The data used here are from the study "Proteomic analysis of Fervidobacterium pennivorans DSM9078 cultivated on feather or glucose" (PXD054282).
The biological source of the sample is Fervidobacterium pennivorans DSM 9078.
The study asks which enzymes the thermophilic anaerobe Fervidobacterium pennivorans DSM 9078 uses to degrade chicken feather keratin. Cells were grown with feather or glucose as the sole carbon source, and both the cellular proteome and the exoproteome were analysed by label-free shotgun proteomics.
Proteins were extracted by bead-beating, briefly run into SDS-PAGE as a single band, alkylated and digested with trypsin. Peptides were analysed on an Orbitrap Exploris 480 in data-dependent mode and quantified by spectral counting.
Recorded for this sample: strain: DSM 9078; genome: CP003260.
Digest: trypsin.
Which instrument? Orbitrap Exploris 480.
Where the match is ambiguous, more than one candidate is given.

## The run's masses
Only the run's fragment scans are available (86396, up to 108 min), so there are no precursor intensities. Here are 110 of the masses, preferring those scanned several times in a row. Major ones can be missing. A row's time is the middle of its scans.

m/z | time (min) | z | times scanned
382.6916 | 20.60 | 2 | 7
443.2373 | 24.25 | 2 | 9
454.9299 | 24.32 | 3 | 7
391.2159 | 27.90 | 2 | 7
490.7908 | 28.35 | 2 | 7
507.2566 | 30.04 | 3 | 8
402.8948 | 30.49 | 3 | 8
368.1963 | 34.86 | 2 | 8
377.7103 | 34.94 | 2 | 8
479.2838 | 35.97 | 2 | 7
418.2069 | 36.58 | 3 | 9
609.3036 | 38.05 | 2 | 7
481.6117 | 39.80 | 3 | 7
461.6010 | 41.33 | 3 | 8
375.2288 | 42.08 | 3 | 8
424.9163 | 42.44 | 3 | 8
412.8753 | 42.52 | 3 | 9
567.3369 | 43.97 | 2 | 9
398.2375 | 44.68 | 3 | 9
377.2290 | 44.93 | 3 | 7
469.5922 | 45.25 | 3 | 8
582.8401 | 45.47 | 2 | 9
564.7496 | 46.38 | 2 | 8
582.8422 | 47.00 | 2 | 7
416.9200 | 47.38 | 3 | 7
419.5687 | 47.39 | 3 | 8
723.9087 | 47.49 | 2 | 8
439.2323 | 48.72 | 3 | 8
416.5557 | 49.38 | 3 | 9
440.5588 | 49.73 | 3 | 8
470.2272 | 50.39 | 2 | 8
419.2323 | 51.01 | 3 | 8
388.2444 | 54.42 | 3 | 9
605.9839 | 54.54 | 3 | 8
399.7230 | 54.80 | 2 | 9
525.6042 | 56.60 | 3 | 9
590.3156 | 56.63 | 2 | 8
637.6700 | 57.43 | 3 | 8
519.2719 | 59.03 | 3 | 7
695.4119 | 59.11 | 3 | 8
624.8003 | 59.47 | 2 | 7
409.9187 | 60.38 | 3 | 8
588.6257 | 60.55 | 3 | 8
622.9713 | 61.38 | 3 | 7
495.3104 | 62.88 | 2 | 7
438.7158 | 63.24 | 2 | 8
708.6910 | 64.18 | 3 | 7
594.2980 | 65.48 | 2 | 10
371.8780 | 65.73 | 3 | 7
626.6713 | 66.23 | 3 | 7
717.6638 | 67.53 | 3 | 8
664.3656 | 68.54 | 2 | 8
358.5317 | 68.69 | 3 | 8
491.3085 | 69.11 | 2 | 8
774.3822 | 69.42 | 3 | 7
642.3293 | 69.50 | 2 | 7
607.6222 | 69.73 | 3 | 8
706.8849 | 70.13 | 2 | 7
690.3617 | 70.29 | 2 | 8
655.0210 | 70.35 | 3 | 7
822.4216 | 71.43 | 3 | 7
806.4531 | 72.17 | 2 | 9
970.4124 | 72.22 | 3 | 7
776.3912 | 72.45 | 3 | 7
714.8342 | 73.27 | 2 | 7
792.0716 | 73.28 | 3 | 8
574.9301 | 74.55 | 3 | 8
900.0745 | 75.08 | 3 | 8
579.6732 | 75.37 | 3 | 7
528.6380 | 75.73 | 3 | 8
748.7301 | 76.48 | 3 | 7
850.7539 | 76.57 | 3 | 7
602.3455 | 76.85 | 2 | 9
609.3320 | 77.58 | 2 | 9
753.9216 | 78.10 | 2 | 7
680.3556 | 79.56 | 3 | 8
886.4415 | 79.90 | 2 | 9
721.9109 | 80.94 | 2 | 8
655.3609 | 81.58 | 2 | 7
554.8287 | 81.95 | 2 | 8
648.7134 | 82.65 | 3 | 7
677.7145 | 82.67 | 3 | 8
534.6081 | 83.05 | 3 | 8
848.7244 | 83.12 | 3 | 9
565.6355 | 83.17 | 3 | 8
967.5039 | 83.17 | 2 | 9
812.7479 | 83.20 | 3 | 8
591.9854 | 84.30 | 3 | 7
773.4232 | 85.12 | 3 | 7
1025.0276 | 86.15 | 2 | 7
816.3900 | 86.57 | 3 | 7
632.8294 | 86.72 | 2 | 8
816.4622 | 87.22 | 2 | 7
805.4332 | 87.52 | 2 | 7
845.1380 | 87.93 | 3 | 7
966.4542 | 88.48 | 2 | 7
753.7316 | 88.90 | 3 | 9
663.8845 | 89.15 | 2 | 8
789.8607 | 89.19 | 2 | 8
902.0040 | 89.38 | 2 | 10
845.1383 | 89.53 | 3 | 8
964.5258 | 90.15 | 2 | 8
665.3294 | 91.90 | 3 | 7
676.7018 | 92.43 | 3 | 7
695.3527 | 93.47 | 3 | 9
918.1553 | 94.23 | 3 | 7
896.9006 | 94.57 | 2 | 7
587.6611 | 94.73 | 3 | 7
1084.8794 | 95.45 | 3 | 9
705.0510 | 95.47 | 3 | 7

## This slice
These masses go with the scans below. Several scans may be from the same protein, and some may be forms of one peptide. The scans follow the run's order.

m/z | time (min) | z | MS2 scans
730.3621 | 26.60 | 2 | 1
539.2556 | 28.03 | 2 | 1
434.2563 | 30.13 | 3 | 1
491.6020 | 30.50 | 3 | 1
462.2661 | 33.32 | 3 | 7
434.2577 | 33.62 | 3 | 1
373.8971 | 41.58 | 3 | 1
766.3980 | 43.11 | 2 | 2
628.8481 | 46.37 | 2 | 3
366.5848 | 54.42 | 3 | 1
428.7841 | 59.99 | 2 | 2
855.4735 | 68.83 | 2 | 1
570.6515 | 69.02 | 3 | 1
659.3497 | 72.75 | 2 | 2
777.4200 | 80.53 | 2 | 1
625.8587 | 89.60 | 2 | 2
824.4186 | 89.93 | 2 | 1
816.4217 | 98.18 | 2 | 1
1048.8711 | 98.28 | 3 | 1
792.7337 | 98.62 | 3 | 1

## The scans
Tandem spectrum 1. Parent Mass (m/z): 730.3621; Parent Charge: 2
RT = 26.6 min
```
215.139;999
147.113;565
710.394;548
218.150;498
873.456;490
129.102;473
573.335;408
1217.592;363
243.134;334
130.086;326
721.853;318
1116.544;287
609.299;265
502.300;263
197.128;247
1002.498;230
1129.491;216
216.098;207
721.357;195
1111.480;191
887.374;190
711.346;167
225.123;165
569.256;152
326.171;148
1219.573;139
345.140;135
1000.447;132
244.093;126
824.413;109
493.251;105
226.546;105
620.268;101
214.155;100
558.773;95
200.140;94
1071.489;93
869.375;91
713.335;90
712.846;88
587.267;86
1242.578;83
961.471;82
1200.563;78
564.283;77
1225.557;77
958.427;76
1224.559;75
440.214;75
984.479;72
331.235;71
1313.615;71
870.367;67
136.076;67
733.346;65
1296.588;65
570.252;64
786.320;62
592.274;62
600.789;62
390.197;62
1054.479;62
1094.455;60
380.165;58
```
Assigned peaks:
ion	m/z
y(1)-18	129.102
y(1)-17	130.086
Imm-Y	136.076
y(1)	147.113
y(2)-18	200.140
a(2)	215.139
internal-TN	216.098
y(2)	218.150
b(2)-18	225.123
b(2)	243.134
internal-NE	244.093
b(3)-18	326.171
y(3)	331.235
internal-TNE	345.140
internal-HAGN	380.165
b(4)-18	440.214
y(5)	502.300
y(10)^2	558.773
b(5)-18	569.256
y(6)	573.335
b(5)	587.267
y(11)-17^2	600.789
y(11)^2	609.299
y(7)	710.394
precursor-18^2	721.357
precursor-17^2	721.853
b(7)-18	869.375
b(7)-17	870.367
y(8)	873.456
b(8)	958.427
y(9)	1002.498
b(10)-18	1111.480
y(10)	1116.544
b(10)	1129.491
y(11)-17	1200.563
y(11)	1217.592
b(11)-18	1224.559
b(11)-17	1225.557
b(11)	1242.578
b(12)-17	1296.588
b(12)	1313.615
Assignment: ELTNEYHAGNIAK (prob. 0.99)
Source protein: Alanine--tRNA ligase (alaS, H9U9P0)

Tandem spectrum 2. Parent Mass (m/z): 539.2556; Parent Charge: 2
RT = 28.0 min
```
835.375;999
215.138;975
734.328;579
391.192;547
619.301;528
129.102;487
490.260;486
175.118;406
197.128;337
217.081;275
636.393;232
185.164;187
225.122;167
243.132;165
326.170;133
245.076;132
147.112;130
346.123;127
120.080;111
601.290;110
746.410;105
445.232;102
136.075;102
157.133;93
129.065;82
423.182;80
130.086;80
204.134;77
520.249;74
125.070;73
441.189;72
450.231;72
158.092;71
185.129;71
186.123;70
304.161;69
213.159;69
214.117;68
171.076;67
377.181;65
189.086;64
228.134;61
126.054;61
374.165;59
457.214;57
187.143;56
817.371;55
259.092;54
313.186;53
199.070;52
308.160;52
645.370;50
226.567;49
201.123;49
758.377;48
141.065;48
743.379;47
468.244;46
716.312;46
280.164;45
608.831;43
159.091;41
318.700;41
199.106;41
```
Assigned peaks:
ion	m/z
y(1)-17	158.092
y(1)	175.118
internal-TD-28	189.086
internal-TD-18	199.070
a(2)	215.138
internal-TD	217.081
b(2)-18	225.122
b(2)	243.132
internal-DE	245.076
y(2)	304.161
b(3)-18	326.170
internal-TDE	346.123
y(3)-17	374.165
y(3)	391.192
y(4)	490.260
y(5)-18	601.290
y(5)	619.301
y(6)-18	716.312
y(6)	734.328
y(7)-18	817.371
y(7)	835.375
Assignment: ELTDEVSER (prob. 0.99)
Source protein: Alanine--tRNA ligase (alaS, H9U9P0)

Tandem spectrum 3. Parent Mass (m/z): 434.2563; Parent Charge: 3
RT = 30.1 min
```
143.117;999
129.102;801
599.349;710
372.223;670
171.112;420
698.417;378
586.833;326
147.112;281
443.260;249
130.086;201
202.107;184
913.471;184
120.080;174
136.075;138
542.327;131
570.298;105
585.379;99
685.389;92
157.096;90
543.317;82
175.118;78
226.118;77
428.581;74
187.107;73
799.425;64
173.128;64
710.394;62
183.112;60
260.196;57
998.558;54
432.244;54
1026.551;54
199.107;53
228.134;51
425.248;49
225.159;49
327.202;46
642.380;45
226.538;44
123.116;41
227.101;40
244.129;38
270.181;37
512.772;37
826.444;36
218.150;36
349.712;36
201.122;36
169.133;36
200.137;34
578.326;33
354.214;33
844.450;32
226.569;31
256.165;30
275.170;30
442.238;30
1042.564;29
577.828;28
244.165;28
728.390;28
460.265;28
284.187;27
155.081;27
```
Assigned peaks:
ion	m/z
y(1)-18	129.102
y(1)-17	130.086
y(1)	147.112
b(2)-17	199.107
y(2)	260.196
precursor-17^3	428.581
b(9)-17^2	512.772
y(9)^2	543.317
b(10)^2	577.828
b(10)^2 M+1	578.326
y(10)^2	586.833
Assignment: KSLERELANLK (prob. 0.80); alternatively SLERELANLKK (prob. 0.10)
Source protein: Alanine--tRNA ligase (alaS, H9U9P0), if the peptide is right

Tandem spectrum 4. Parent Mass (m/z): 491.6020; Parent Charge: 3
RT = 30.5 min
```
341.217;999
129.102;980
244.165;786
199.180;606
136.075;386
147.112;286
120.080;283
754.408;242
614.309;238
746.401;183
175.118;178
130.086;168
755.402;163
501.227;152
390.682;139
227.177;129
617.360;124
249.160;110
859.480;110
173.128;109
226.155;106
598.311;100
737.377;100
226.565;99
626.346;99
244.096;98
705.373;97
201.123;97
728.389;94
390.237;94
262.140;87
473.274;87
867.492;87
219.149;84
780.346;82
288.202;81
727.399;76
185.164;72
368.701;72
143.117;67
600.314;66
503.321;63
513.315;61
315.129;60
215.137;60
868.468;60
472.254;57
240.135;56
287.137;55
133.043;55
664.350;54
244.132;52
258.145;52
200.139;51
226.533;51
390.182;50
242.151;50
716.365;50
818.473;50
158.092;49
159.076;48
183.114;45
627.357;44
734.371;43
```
Assigned peaks:
ion	m/z
b(2)-18^2	120.080
y(1)-18	129.102
y(1)-17	130.086
y(1)	147.112
b(2)-17	240.135
y(2)-18	244.132
y(2)	262.140
y(3)	390.237
b(4)	501.227
y(4)	503.321
y(10)-17^2	600.314
b(5)	614.309
y(5)	617.360
y(11)-17^2	664.350
b(6)	727.399
y(6)-18	728.389
y(6)	746.401
y(7)	859.480
Assignment: KQDEILENLKDK (prob. 0.99)
Source protein: Alanine--tRNA ligase (alaS, H9U9P0)
Probably mixed in: IIQDAVPPK (2+), giving y(2) 244.165, y(3) 341.217, y(6) 626.346, y(7) 754.408, y(8) 867.492

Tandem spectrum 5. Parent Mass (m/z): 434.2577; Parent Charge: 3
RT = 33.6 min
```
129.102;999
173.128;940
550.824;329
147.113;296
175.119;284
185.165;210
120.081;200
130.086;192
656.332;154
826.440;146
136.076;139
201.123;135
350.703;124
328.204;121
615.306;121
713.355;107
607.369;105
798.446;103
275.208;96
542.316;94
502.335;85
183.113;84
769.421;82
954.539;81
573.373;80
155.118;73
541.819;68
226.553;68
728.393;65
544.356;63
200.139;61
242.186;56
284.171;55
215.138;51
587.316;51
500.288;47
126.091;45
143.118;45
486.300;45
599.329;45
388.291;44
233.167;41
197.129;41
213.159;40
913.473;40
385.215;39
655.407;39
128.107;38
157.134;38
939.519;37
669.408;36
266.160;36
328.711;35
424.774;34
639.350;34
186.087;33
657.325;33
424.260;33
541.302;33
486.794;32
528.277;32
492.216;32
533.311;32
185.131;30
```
Assigned peaks:
ion	m/z
y(1)-18	129.102
y(1)-17	130.086
y(1)	147.113
a(2)	173.128
b(2)-18	183.113
internal-AN	186.087
b(2)	201.123
internal-LK	242.186
y(2)	275.208
y(3)	388.291
y(8)^2	486.300
y(4)	502.335
internal-LERE	528.277
y(9)-18^2	541.819
y(9)-17^2	542.316
y(9)^2	550.824
y(5)	573.373
a(5)	587.316
y(10)^2	607.369
b(5)	615.306
b(6)	728.393
b(8)	913.473
Assignment: SLERELANLKK (prob. 0.99)
Source protein: Alanine--tRNA ligase (alaS, H9U9P0)

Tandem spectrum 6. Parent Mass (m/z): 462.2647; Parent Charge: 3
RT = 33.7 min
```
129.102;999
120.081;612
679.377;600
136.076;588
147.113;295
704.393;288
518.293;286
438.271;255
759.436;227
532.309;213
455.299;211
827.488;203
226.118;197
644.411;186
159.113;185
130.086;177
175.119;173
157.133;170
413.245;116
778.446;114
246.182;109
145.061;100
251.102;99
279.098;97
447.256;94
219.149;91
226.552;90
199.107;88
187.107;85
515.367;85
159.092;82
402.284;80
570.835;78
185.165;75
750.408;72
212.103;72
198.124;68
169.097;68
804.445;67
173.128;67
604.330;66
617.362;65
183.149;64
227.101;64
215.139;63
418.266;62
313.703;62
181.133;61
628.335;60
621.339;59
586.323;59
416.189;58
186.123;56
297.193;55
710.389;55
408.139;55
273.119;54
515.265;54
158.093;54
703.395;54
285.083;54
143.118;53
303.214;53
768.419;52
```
Assigned peaks:
ion	m/z
y(1)-18	129.102
y(1)-17	130.086
y(1)	147.113
b(4)-18^2	219.149
y(2)	246.182
internal-ASN	273.119
b(4)-17	438.271
y(4)	447.256
b(4)	455.299
y(5)	518.293
y(6)	617.362
y(7)	704.393
b(7)-18	750.408
b(7)	768.419
Assignment: KLVNPESVASNVK (prob. 0.99)
Source protein: Alanine--tRNA ligase (alaS, H9U9P0)
Probably mixed in: GSVFNATVK (2+), giving b(2) 145.061, y(4) 418.266, y(5) 532.309, y(6) 679.377, y(7) 778.446

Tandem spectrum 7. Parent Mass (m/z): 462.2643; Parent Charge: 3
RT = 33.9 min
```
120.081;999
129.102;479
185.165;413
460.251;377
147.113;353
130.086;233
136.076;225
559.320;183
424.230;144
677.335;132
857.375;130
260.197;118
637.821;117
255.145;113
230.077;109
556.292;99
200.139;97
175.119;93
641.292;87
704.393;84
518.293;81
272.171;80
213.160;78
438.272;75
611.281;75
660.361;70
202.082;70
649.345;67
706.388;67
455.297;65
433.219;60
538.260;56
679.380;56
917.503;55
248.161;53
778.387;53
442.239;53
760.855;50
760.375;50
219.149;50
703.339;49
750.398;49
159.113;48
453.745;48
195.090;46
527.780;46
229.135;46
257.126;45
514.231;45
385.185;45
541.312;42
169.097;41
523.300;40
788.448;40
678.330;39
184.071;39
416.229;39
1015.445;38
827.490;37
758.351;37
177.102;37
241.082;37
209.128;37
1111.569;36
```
The same precursor as scan 6 and at about the same time. The peaks in common include that scan's b(4), y(1), y(5) and y(7).
Assigned peaks:
ion	m/z
y(1)-18	129.102
y(1)-17	130.086
y(1)	147.113
b(4)-18^2	219.149
b(4)-17	438.272
b(4)	455.297
y(5)	518.293
y(7)	704.393
Assignment: KLVNPESVASNVK (prob. 0.90)
Source protein: Alanine--tRNA ligase (alaS, H9U9P0)

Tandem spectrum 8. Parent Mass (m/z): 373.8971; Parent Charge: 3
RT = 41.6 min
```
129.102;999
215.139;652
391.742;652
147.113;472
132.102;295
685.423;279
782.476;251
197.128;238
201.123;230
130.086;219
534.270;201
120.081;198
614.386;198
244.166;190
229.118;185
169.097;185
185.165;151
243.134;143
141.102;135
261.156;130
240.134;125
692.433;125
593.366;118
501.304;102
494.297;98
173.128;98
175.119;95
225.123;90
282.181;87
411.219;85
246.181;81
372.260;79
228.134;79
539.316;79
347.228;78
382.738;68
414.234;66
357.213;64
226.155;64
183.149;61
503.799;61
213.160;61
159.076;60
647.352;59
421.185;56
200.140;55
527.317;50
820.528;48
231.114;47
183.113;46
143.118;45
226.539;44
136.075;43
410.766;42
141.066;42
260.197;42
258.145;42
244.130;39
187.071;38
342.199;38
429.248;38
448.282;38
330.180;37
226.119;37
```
Assigned peaks:
ion	m/z
Imm-F	120.081
y(1)-18	129.102
y(1)-17	130.086
a(2)	143.118
y(1)	147.113
y(2)	246.181
y(3)	347.228
y(7)^2	410.766
b(4)-17	411.219
y(4)	494.297
y(9)^2	503.799
b(5)	527.317
y(5)	593.366
y(6)	692.433
y(7)	820.528
Assignment: LGEKVVFTVK (prob. 0.50); alternatively IGEKVVFTVK (prob. 0.50)
Source protein: Alanine--tRNA ligase (alaS, H9U9P0)

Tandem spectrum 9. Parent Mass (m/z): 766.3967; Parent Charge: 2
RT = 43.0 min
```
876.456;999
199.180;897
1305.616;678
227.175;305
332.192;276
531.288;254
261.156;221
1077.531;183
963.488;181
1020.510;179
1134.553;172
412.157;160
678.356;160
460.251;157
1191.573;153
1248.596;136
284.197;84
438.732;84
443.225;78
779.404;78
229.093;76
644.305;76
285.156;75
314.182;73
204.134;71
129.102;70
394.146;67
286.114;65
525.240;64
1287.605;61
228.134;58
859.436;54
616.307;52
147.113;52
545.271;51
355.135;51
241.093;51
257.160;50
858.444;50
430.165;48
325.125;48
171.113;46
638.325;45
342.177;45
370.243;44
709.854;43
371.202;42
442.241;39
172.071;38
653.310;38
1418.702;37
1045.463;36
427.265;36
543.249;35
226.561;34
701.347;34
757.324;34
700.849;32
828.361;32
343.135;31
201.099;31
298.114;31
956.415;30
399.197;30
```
Assigned peaks:
ion	m/z
y(1)-18	129.102
y(1)	147.113
internal-LG	171.113
internal-GGG	172.071
a(2)	199.180
y(2)	204.134
b(2)	227.175
internal-LGG	228.134
internal-GGGG	229.093
y(3)	261.156
b(3)	284.197
internal-LGGG	285.156
y(4)-18	314.182
y(4)	332.192
y(9)^2	438.732
y(5)-17	443.225
y(5)	460.251
y(6)	531.288
internal-PTFAQ	545.271
internal-PTFAQA	616.307
b(9)-18	638.325
y(16)-18^2	644.305
y(16)^2	653.310
y(7)	678.356
y(17)-18^2	700.849
y(17)-17^2	701.347
y(17)^2	709.854
y(8)	779.404
y(9)-18	858.444
y(9)-17	859.436
y(9)	876.456
y(10)	963.488
y(11)	1020.510
y(12)	1077.531
y(13)	1134.553
y(14)	1191.573
y(15)	1248.596
y(16)-18	1287.605
y(16)	1305.616
y(17)	1418.702
Assignment: ILGGGGGGSPTFAQAGGK (prob. 0.99)
Source protein: Alanine--tRNA ligase (alaS, H9U9P0)

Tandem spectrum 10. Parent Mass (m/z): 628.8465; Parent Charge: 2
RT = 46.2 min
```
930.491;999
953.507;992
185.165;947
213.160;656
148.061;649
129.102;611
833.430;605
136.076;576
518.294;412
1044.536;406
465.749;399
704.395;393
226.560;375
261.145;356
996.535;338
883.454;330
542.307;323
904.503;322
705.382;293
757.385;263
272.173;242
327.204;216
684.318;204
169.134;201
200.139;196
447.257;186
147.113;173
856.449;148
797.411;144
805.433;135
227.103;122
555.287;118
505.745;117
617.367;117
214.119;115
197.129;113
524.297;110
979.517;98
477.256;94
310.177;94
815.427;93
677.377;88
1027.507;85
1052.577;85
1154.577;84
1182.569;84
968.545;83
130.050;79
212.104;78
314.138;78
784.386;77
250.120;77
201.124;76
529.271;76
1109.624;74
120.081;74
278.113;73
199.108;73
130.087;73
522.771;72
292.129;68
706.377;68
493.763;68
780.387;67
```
Relative to scan 7, this peptide measures about 128.09 Da lighter. Recurring here: that scan's y(1), y(5) and y(7). Moved by the same mass: scan 7's b(4) to 327.204 (b(3) here).
Assigned peaks:
ion	m/z
y(1)-18	129.102
y(1)-17	130.087
y(1)	147.113
a(2)	185.165
b(2)	213.160
b(3)-17	310.177
internal-PES	314.138
b(3)	327.204
y(4)	447.257
y(9)^2	465.749
y(5)	518.294
y(10)^2	522.771
y(6)	617.367
y(7)	704.395
y(8)-18	815.427
y(9)	930.491
y(10)-17	1027.507
y(10)	1044.536
Assignment: LVNPESVASNVK (prob. 0.99)
Source protein: Alanine--tRNA ligase (alaS, H9U9P0)
Probably mixed in: RVGGATYQVPVEVQEPR (3+), giving y(2) 272.173, y(4) 529.271, b(6) 542.307, y(6) 757.385, b(8) 833.430, y(7) 856.449, y(8) 953.507, y(9) 1052.577

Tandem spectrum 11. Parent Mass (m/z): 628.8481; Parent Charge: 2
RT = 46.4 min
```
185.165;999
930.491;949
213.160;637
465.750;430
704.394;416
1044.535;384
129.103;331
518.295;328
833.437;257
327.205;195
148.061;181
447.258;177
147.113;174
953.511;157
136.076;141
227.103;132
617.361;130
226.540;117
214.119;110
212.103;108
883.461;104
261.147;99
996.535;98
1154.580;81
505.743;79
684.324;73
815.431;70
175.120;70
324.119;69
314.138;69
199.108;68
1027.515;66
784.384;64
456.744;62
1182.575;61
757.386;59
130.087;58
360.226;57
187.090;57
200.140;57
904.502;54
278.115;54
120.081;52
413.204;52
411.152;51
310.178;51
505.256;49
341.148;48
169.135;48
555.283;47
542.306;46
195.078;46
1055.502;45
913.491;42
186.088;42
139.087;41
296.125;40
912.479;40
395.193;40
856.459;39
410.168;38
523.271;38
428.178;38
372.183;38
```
The same precursor as scan 10 and at about the same time. The peaks in common include scan 10's y(1), y(4), y(5), y(6), y(7), y(9), y(9)^2 and y(10).
Assigned peaks:
ion	m/z
y(1)-18	129.103
y(1)-17	130.087
y(1)	147.113
a(2)	185.165
internal-PE-28	199.108
internal-NP	212.103
b(2)	213.160
internal-VN	214.119
internal-PE	227.103
internal-PES-18	296.125
b(3)-17	310.178
internal-PES	314.138
b(3)	327.205
internal-NPE	341.148
y(3)	360.226
internal-PESV	413.204
internal-NPES	428.178
y(4)	447.258
y(9)-18^2	456.744
y(9)^2	465.750
y(5)	518.295
y(6)	617.361
y(7)	704.394
y(8)-18	815.431
y(8)	833.437
y(9)-18	912.479
y(9)	930.491
y(10)-17	1027.515
y(10)	1044.535
Assignment: LVNPESVASNVK (prob. 0.99)
Source protein: Alanine--tRNA ligase (alaS, H9U9P0)
Probably mixed in: RVGGATYQVPVEVQEPR (3+), giving y(1) 175.120, b(6) 542.306, y(6) 757.386, y(7) 856.459, y(8) 953.511

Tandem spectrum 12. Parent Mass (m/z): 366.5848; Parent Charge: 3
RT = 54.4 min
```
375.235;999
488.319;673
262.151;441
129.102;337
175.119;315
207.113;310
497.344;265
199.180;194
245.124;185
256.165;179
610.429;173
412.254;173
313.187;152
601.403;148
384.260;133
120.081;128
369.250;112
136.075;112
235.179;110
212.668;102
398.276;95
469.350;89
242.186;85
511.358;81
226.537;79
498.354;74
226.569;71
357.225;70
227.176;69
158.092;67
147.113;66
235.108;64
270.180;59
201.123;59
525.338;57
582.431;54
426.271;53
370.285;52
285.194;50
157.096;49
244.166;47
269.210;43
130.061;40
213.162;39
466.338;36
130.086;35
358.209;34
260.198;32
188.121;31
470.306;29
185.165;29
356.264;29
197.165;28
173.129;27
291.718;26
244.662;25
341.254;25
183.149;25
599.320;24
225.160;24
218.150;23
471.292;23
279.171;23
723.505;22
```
Assigned peaks:
ion	m/z
internal-GV-28	129.102
internal-GV	157.096
y(1)-17	158.092
internal-IS-28	173.129
y(1)	175.119
internal-VL-28	185.165
y(3)^2	188.121
internal-LL-28	199.180
internal-IS	201.123
internal-VL	213.162
b(2)-17	225.160
internal-LL	227.176
b(2)	242.186
y(4)^2	244.662
y(2)-17	245.124
internal-GVV	256.165
y(2)	262.151
internal-KGV	285.194
y(3)-18	357.225
y(3)-17	358.209
internal-GVVL	369.250
y(3)	375.235
internal-KGVV	384.260
b(4)	398.276
a(5)	469.350
y(4)-18	470.306
y(4)-17	471.292
y(4)	488.319
b(5)	497.344
a(6)	582.431
y(5)	601.403
b(6)	610.429
Assignment: IKGVVLLISR (prob. 0.98)
Source protein: Alanine--tRNA ligase (alaS, H9U9P0)

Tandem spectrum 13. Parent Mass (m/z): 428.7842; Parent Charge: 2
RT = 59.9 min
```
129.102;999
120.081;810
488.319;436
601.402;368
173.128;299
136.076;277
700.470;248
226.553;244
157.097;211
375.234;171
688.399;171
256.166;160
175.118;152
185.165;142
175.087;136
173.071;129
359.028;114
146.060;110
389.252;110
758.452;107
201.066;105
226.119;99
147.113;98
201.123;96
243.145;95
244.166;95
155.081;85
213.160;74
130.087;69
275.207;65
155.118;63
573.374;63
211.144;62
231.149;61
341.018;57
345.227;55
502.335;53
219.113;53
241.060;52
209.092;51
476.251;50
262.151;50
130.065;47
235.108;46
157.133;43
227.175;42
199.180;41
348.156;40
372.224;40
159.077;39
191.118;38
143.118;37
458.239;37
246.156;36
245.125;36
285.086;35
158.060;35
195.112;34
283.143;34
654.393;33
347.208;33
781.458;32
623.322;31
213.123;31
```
Relative to scan 12, the neutral mass is about 241.18 Da lighter. Shared peaks include scan 12's y(1), y(2), y(3), y(4) and y(5). Moved by the same mass: scan 12's b(4) to 157.097 (b(2) here), b(5) to 256.166 (b(3) here).
Assigned peaks:
ion	m/z
a(2)	129.102
b(2)	157.097
y(1)	175.118
y(2)-17	245.125
b(3)	256.166
y(2)	262.151
y(3)	375.234
y(4)	488.319
y(5)	601.402
y(6)	700.470
Assignment: GVVLLISR (prob. 0.99)
Source protein: Alanine--tRNA ligase (alaS, H9U9P0)

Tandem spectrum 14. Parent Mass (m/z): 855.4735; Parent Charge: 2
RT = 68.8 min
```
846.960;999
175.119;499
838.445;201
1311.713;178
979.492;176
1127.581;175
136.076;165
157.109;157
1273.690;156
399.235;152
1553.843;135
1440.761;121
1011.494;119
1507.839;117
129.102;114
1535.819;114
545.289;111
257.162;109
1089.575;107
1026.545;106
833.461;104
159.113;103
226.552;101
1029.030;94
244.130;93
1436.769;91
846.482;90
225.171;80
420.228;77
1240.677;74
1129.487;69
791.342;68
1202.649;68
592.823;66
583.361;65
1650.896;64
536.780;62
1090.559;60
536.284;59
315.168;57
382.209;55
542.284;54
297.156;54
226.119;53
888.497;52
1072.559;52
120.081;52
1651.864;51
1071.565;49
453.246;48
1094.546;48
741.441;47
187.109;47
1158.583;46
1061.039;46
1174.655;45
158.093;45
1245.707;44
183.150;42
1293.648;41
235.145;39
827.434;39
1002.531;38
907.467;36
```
Assigned peaks:
ion	m/z
Imm-F	120.081
Imm-Y	136.076
y(1)-18	157.109
y(1)-17	158.093
y(1)	175.119
y(2)-17	257.162
internal-NSL-18	297.156
internal-NSL	315.168
b(3)-17	382.209
b(3)	399.235
y(3)-17	420.228
b(4)-17	453.246
b(10)-18^2	536.284
b(10)-17^2	536.780
b(10)^2	545.289
b(5)	583.361
b(11)-18^2	592.823
precursor-17^2	846.960
b(8)	888.497
b(9)	1002.531
y(9)	1026.545
b(10)-18	1071.565
b(10)-17	1072.559
b(10)	1089.575
y(10)	1127.581
a(11)	1174.655
b(11)	1202.649
y(11)	1240.677
a(12)	1245.707
b(12)	1273.690
y(12)	1311.713
b(13)	1436.769
y(13)	1440.761
a(14)	1507.839
b(14)	1535.819
y(14)	1553.843
Assignment: RIEAITGFNSLAYVR (prob. 0.99)
Source protein: Alanine--tRNA ligase (alaS, H9U9P0)

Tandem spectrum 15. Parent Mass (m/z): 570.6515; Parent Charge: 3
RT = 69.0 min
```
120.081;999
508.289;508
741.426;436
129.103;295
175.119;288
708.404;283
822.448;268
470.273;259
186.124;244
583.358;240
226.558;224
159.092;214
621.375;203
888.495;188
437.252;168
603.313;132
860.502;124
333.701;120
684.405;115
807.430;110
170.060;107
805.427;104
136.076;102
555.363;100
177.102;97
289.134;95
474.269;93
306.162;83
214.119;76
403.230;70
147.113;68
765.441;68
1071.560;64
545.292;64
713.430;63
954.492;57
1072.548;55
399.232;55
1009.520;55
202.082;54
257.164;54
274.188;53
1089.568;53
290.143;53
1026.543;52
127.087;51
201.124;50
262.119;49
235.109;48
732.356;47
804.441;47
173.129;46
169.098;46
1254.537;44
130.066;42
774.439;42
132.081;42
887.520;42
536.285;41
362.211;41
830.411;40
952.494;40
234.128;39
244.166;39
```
The same neutral mass as scan 14, in a different charge state and at about the same time. Shared peaks include scan 14's b(3), b(5), b(8), b(10), b(10)^2, y(1) and y(9).
Assigned peaks:
ion	m/z
Imm-F	120.081
b(2)-17^2	127.087
Imm-Y	136.076
internal-SL-28	173.129
y(1)	175.119
internal-SL	201.124
internal-NS	202.082
internal-AY	235.109
y(2)-17	257.164
internal-FN	262.119
y(2)	274.188
b(6)-18^2	333.701
b(7)-18^2	362.211
b(3)	399.232
y(3)	437.252
b(4)	470.273
y(4)	508.289
b(10)-18^2	536.285
b(10)^2	545.292
a(5)	555.363
b(5)	583.358
y(5)	621.375
b(6)	684.405
y(6)	708.404
a(7)	713.430
b(7)	741.426
y(7)-18	804.441
y(7)-17	805.427
y(7)	822.448
a(8)	860.502
b(8)	888.495
y(8)-17	952.494
y(9)-17	1009.520
y(9)	1026.543
b(10)-18	1071.560
b(10)-17	1072.548
b(10)	1089.568
Assignment: RIEAITGFNSLAYVR (prob. 0.99)
Source protein: Alanine--tRNA ligase (alaS, H9U9P0)

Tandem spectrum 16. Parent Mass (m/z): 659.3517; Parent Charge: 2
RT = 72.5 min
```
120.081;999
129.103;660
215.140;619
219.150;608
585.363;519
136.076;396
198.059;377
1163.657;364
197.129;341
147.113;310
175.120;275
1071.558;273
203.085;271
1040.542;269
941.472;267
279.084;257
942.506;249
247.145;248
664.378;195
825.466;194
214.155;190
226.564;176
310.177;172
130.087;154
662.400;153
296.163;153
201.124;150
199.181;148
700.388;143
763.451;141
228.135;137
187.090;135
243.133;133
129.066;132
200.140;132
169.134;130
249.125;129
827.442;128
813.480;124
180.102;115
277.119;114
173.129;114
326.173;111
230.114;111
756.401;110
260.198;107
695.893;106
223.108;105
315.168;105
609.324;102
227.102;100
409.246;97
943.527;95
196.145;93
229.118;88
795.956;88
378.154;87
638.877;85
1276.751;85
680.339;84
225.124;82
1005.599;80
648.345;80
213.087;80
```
Assigned peaks:
ion	m/z
Imm-F	120.081
y(1)-18	129.103
y(1)-17	130.087
y(1)	147.113
a(2)	219.150
b(2)	247.145
y(2)	260.198
internal-IDP	326.173
y(5)	585.363
y(6)	700.388
y(7)	813.480
y(8)	942.506
y(9)	1071.558
Assignment: VFEEIDPEVLK (prob. 0.99)
Source protein: Alanine--tRNA ligase (alaS, H9U9P0)

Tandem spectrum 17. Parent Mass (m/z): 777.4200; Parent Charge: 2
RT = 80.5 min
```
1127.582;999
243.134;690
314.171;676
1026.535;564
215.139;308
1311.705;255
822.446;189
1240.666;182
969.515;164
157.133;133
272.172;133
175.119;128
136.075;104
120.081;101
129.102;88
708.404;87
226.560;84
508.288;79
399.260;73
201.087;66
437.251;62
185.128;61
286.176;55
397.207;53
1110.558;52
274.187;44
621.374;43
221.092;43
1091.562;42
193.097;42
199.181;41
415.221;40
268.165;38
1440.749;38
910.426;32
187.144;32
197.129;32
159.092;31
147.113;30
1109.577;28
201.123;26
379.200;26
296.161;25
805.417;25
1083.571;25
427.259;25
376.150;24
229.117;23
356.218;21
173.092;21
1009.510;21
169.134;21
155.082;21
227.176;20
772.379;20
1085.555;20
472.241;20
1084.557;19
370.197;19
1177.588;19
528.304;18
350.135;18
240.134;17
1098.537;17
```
Relative to scan 14, this peptide measures about 156.11 Da lighter. The peaks in common include that scan's y(1), y(9), y(10), y(11), y(12) and y(13). Moved by the same mass: that scan's b(3) to 243.134 (b(2) here), b(5) to 427.259 (b(4) here).
Assigned peaks:
ion	m/z
Imm-F	120.081
Imm-Y	136.075
internal-AI-28	157.133
internal-EA-28	173.092
y(1)	175.119
internal-AI	185.128
internal-EA	201.087
internal-SL	201.123
a(2)	215.139
b(2)	243.134
y(2)	274.187
a(3)	286.176
b(3)-18	296.161
b(3)	314.171
a(4)	399.260
internal-EAIT	415.221
b(4)	427.259
y(3)	437.251
y(4)	508.288
b(5)	528.304
y(5)	621.374
y(6)	708.404
y(7)-17	805.417
y(7)	822.446
y(8)	969.515
y(9)-17	1009.510
y(9)	1026.535
y(10)-18	1109.577
y(10)-17	1110.558
y(10)	1127.582
y(11)	1240.666
y(12)	1311.705
y(13)	1440.749
Assignment: IEAITGFNSLAYVR (prob. 0.99)
Source protein: Alanine--tRNA ligase (alaS, H9U9P0)

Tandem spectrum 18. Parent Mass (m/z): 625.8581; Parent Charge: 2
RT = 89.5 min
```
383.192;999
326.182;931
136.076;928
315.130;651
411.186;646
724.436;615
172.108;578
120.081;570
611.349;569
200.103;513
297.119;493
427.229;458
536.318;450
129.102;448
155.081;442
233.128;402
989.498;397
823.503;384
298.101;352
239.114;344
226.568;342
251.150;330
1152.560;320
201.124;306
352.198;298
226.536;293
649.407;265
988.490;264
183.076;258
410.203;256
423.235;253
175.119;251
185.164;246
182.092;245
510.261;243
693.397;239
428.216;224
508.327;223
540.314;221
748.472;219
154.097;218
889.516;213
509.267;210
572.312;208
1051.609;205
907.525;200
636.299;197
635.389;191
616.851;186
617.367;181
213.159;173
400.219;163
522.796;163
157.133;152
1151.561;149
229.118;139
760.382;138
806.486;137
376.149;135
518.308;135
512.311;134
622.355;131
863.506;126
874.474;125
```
Assigned peaks: -
Assignment: unassigned

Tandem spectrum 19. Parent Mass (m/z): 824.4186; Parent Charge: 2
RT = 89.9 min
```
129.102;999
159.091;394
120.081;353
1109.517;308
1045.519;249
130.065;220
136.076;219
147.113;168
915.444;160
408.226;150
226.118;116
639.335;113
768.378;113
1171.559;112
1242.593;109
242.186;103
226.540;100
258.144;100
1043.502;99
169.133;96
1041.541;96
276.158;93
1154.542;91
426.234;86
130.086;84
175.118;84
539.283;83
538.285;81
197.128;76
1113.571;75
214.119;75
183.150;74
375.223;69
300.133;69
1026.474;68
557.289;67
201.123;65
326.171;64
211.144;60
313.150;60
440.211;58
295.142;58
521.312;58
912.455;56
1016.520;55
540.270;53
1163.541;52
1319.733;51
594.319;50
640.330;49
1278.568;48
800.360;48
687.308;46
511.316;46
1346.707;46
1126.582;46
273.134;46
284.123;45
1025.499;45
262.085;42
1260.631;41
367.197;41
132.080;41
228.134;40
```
Assigned peaks:
ion	m/z
Imm-F	120.081
y(1)-18	129.102
y(1)-17	130.086
y(1)	147.113
a(2)	183.150
b(2)	211.144
y(2)-18	258.144
y(2)	276.158
internal-PQS-18	295.142
internal-PQS	313.150
b(4)-18	408.226
b(4)	426.234
b(5)-18	521.312
internal-PEALE	540.270
y(9)-64	1045.519
y(9)	1109.517
Assignment: LPQSIPEALEM(ox)FEK (prob. 0.90)
Source protein: Alanine--tRNA ligase (alaS, H9U9P0)
Probably mixed in: IKPVENVM(ox)NWAQQFETYVEK (3+), giving b(2) 242.186, y(3) 375.223, y(4) 538.285, y(5) 639.335, y(6) 768.378, y(7) 915.444, b(9) 1041.541, y(8) 1043.502, y(9) 1171.559, y(10) 1242.593

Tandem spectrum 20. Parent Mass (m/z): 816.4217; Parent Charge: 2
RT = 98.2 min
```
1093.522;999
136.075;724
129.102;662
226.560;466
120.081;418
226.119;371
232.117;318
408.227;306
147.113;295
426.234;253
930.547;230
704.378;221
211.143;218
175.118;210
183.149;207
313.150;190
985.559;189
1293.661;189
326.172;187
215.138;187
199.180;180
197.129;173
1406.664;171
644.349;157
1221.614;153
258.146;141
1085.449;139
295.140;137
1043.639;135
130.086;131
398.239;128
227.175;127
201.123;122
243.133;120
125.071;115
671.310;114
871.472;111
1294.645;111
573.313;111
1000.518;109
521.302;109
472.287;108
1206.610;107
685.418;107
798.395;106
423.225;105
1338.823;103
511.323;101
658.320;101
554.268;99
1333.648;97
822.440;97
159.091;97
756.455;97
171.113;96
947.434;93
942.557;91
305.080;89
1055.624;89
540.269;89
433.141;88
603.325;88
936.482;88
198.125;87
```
Relative to scan 19, the neutral mass is about 15.99 Da lighter. The peaks in common include scan 19's b(2), b(4) and y(1). Moved by the same mass: scan 19's y(9) to 1093.522.
Assigned peaks:
ion	m/z
Imm-F	120.081
y(1)-18	129.102
y(1)-17	130.086
y(1)	147.113
a(2)	183.149
b(2)	211.143
y(2)-18	258.146
internal-PQS-18	295.140
internal-PQS	313.150
a(4)	398.239
b(4)-18	408.227
y(3)	423.225
b(4)	426.234
b(5)-18	521.302
internal-PEALE	540.269
y(4)	554.268
internal-PEALEM	671.310
y(9)	1093.522
y(10)	1206.610
y(11)	1293.661
Assignment: LPQSIPEALEMFEK (prob. 0.99)
Source protein: Alanine--tRNA ligase (alaS, H9U9P0)

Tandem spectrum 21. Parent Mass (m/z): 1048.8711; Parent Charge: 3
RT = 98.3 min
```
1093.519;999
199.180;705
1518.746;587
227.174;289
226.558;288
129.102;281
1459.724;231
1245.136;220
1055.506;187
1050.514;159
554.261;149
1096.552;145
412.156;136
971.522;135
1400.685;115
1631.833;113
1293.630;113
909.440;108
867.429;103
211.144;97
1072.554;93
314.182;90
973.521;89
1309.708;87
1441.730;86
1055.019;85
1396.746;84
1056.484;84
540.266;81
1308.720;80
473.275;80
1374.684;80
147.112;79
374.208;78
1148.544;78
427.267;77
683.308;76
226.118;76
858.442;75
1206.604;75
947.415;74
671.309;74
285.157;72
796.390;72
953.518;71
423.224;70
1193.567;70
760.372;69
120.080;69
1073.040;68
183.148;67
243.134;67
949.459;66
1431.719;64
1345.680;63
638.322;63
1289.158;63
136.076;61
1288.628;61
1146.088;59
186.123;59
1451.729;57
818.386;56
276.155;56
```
Relative to scan 20, this peptide measures about 1512.76 Da heavier. Shared peaks include scan 20's y(1), y(3), y(4), y(9) and y(10).
Assigned peaks:
ion	m/z
Imm-F	120.080
y(1)-18	129.102
y(1)	147.112
internal-LP-28	183.148
internal-GK	186.123
a(2)	199.180
internal-LP	211.144
internal-PQ	226.118
b(2)	227.174
internal-LE	243.134
y(2)	276.155
internal-LGGG	285.157
internal-AGGK	314.182
y(3)	423.224
internal-PEALE	540.266
y(4)	554.261
b(9)-18	638.322
internal-PEALEM	671.309
y(5)	683.308
y(6)	796.390
y(7)	867.429
b(13)	1072.554
y(9)	1093.519
y(21)^2	1146.088
y(10)	1206.604
y(23)^2	1245.136
y(11)	1293.630
y(26)^2	1345.680
y(30)^2	1459.724
y(13)	1518.746
y(14)	1631.833
Assignment: ILGGGGGGSPTFAQAGGKLPQSIPEALEMFEK (prob. 0.99)
Source protein: Alanine--tRNA ligase (alaS, H9U9P0)

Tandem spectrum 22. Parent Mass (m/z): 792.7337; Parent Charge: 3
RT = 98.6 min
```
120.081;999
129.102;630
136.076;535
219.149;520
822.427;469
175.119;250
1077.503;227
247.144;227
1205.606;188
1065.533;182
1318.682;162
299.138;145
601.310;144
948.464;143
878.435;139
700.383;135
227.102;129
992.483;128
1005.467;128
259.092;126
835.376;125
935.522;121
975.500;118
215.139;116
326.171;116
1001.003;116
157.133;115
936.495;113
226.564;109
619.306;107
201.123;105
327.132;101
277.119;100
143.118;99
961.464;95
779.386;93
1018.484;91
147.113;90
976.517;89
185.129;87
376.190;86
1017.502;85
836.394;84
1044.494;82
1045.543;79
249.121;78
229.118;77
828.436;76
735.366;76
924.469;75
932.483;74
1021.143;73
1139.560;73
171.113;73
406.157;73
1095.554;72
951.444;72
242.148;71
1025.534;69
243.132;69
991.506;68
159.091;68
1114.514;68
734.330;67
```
Relative to scan 16, this peptide measures about 1058.49 Da heavier. Shared peaks include that scan's b(2). Moved by the same mass: that scan's y(1) to 1205.606 (y(10) here), y(2) to 1318.682 (y(11) here).
Assigned peaks:
ion	m/z
Imm-F	120.081
y(1)	175.119
internal-ID-28	201.123
internal-LT	215.139
a(2)	219.149
internal-PE	227.102
internal-ID	229.118
internal-EI	243.132
b(2)	247.144
internal-FE-28	249.121
internal-EE	259.092
internal-FE	277.119
internal-IDP	326.171
b(3)	376.190
y(5)	619.306
y(12)-18^2	700.383
y(6)	734.330
y(14)^2	822.427
y(7)	835.376
y(16)^2	936.495
y(8)	948.464
y(17)-17^2	992.483
y(17)^2	1001.003
y(18)^2	1065.533
y(9)	1077.503
y(10)	1205.606
y(11)	1318.682
Assignment: VFEEIDPEVLKELTDEVSER (prob. 0.99)
Source protein: Alanine--tRNA ligase (alaS, H9U9P0)

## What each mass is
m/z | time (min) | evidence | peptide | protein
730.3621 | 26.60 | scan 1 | ELTNEYHAGNIAK | alaS
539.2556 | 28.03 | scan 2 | ELTDEVSER | alaS
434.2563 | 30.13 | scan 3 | KSLERELANLK (uncertain) | alaS, if the peptide is right
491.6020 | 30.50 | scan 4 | KQDEILENLKDK | alaS
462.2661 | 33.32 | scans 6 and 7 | KLVNPESVASNVK | alaS
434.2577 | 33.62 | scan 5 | SLERELANLKK | alaS
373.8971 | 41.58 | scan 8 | LGEKVVFTVK (I or L uncertain) | alaS
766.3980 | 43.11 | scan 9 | ILGGGGGGSPTFAQAGGK | alaS
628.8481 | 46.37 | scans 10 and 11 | LVNPESVASNVK | alaS
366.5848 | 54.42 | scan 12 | IKGVVLLISR | alaS
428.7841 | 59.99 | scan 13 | GVVLLISR | alaS
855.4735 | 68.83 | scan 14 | RIEAITGFNSLAYVR | alaS
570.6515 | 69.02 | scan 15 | RIEAITGFNSLAYVR | alaS
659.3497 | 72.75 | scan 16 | VFEEIDPEVLK | alaS
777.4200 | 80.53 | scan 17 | IEAITGFNSLAYVR | alaS
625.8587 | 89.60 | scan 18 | unassigned | -
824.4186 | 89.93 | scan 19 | LPQSIPEALEM(ox)FEK | alaS
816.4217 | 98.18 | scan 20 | LPQSIPEALEMFEK | alaS
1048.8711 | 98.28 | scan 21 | ILGGGGGGSPTFAQAGGKLPQSIPEALEMFEK | alaS
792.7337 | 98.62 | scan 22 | VFEEIDPEVLKELTDEVSER | alaS

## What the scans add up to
- Scans 1, 2, 4, 5, 6, 7, 8, 9, 10, 11, 12, 13, 14, 15, 16, 17, 19, 20, 21 and 22: 16 peptides of Alanine--tRNA ligase (alaS, H9U9P0). These scans cover residues 688-714, 735-758, 769-808, 812-824 and 829-860 of its 867 residues. Scan 3 may belong here too.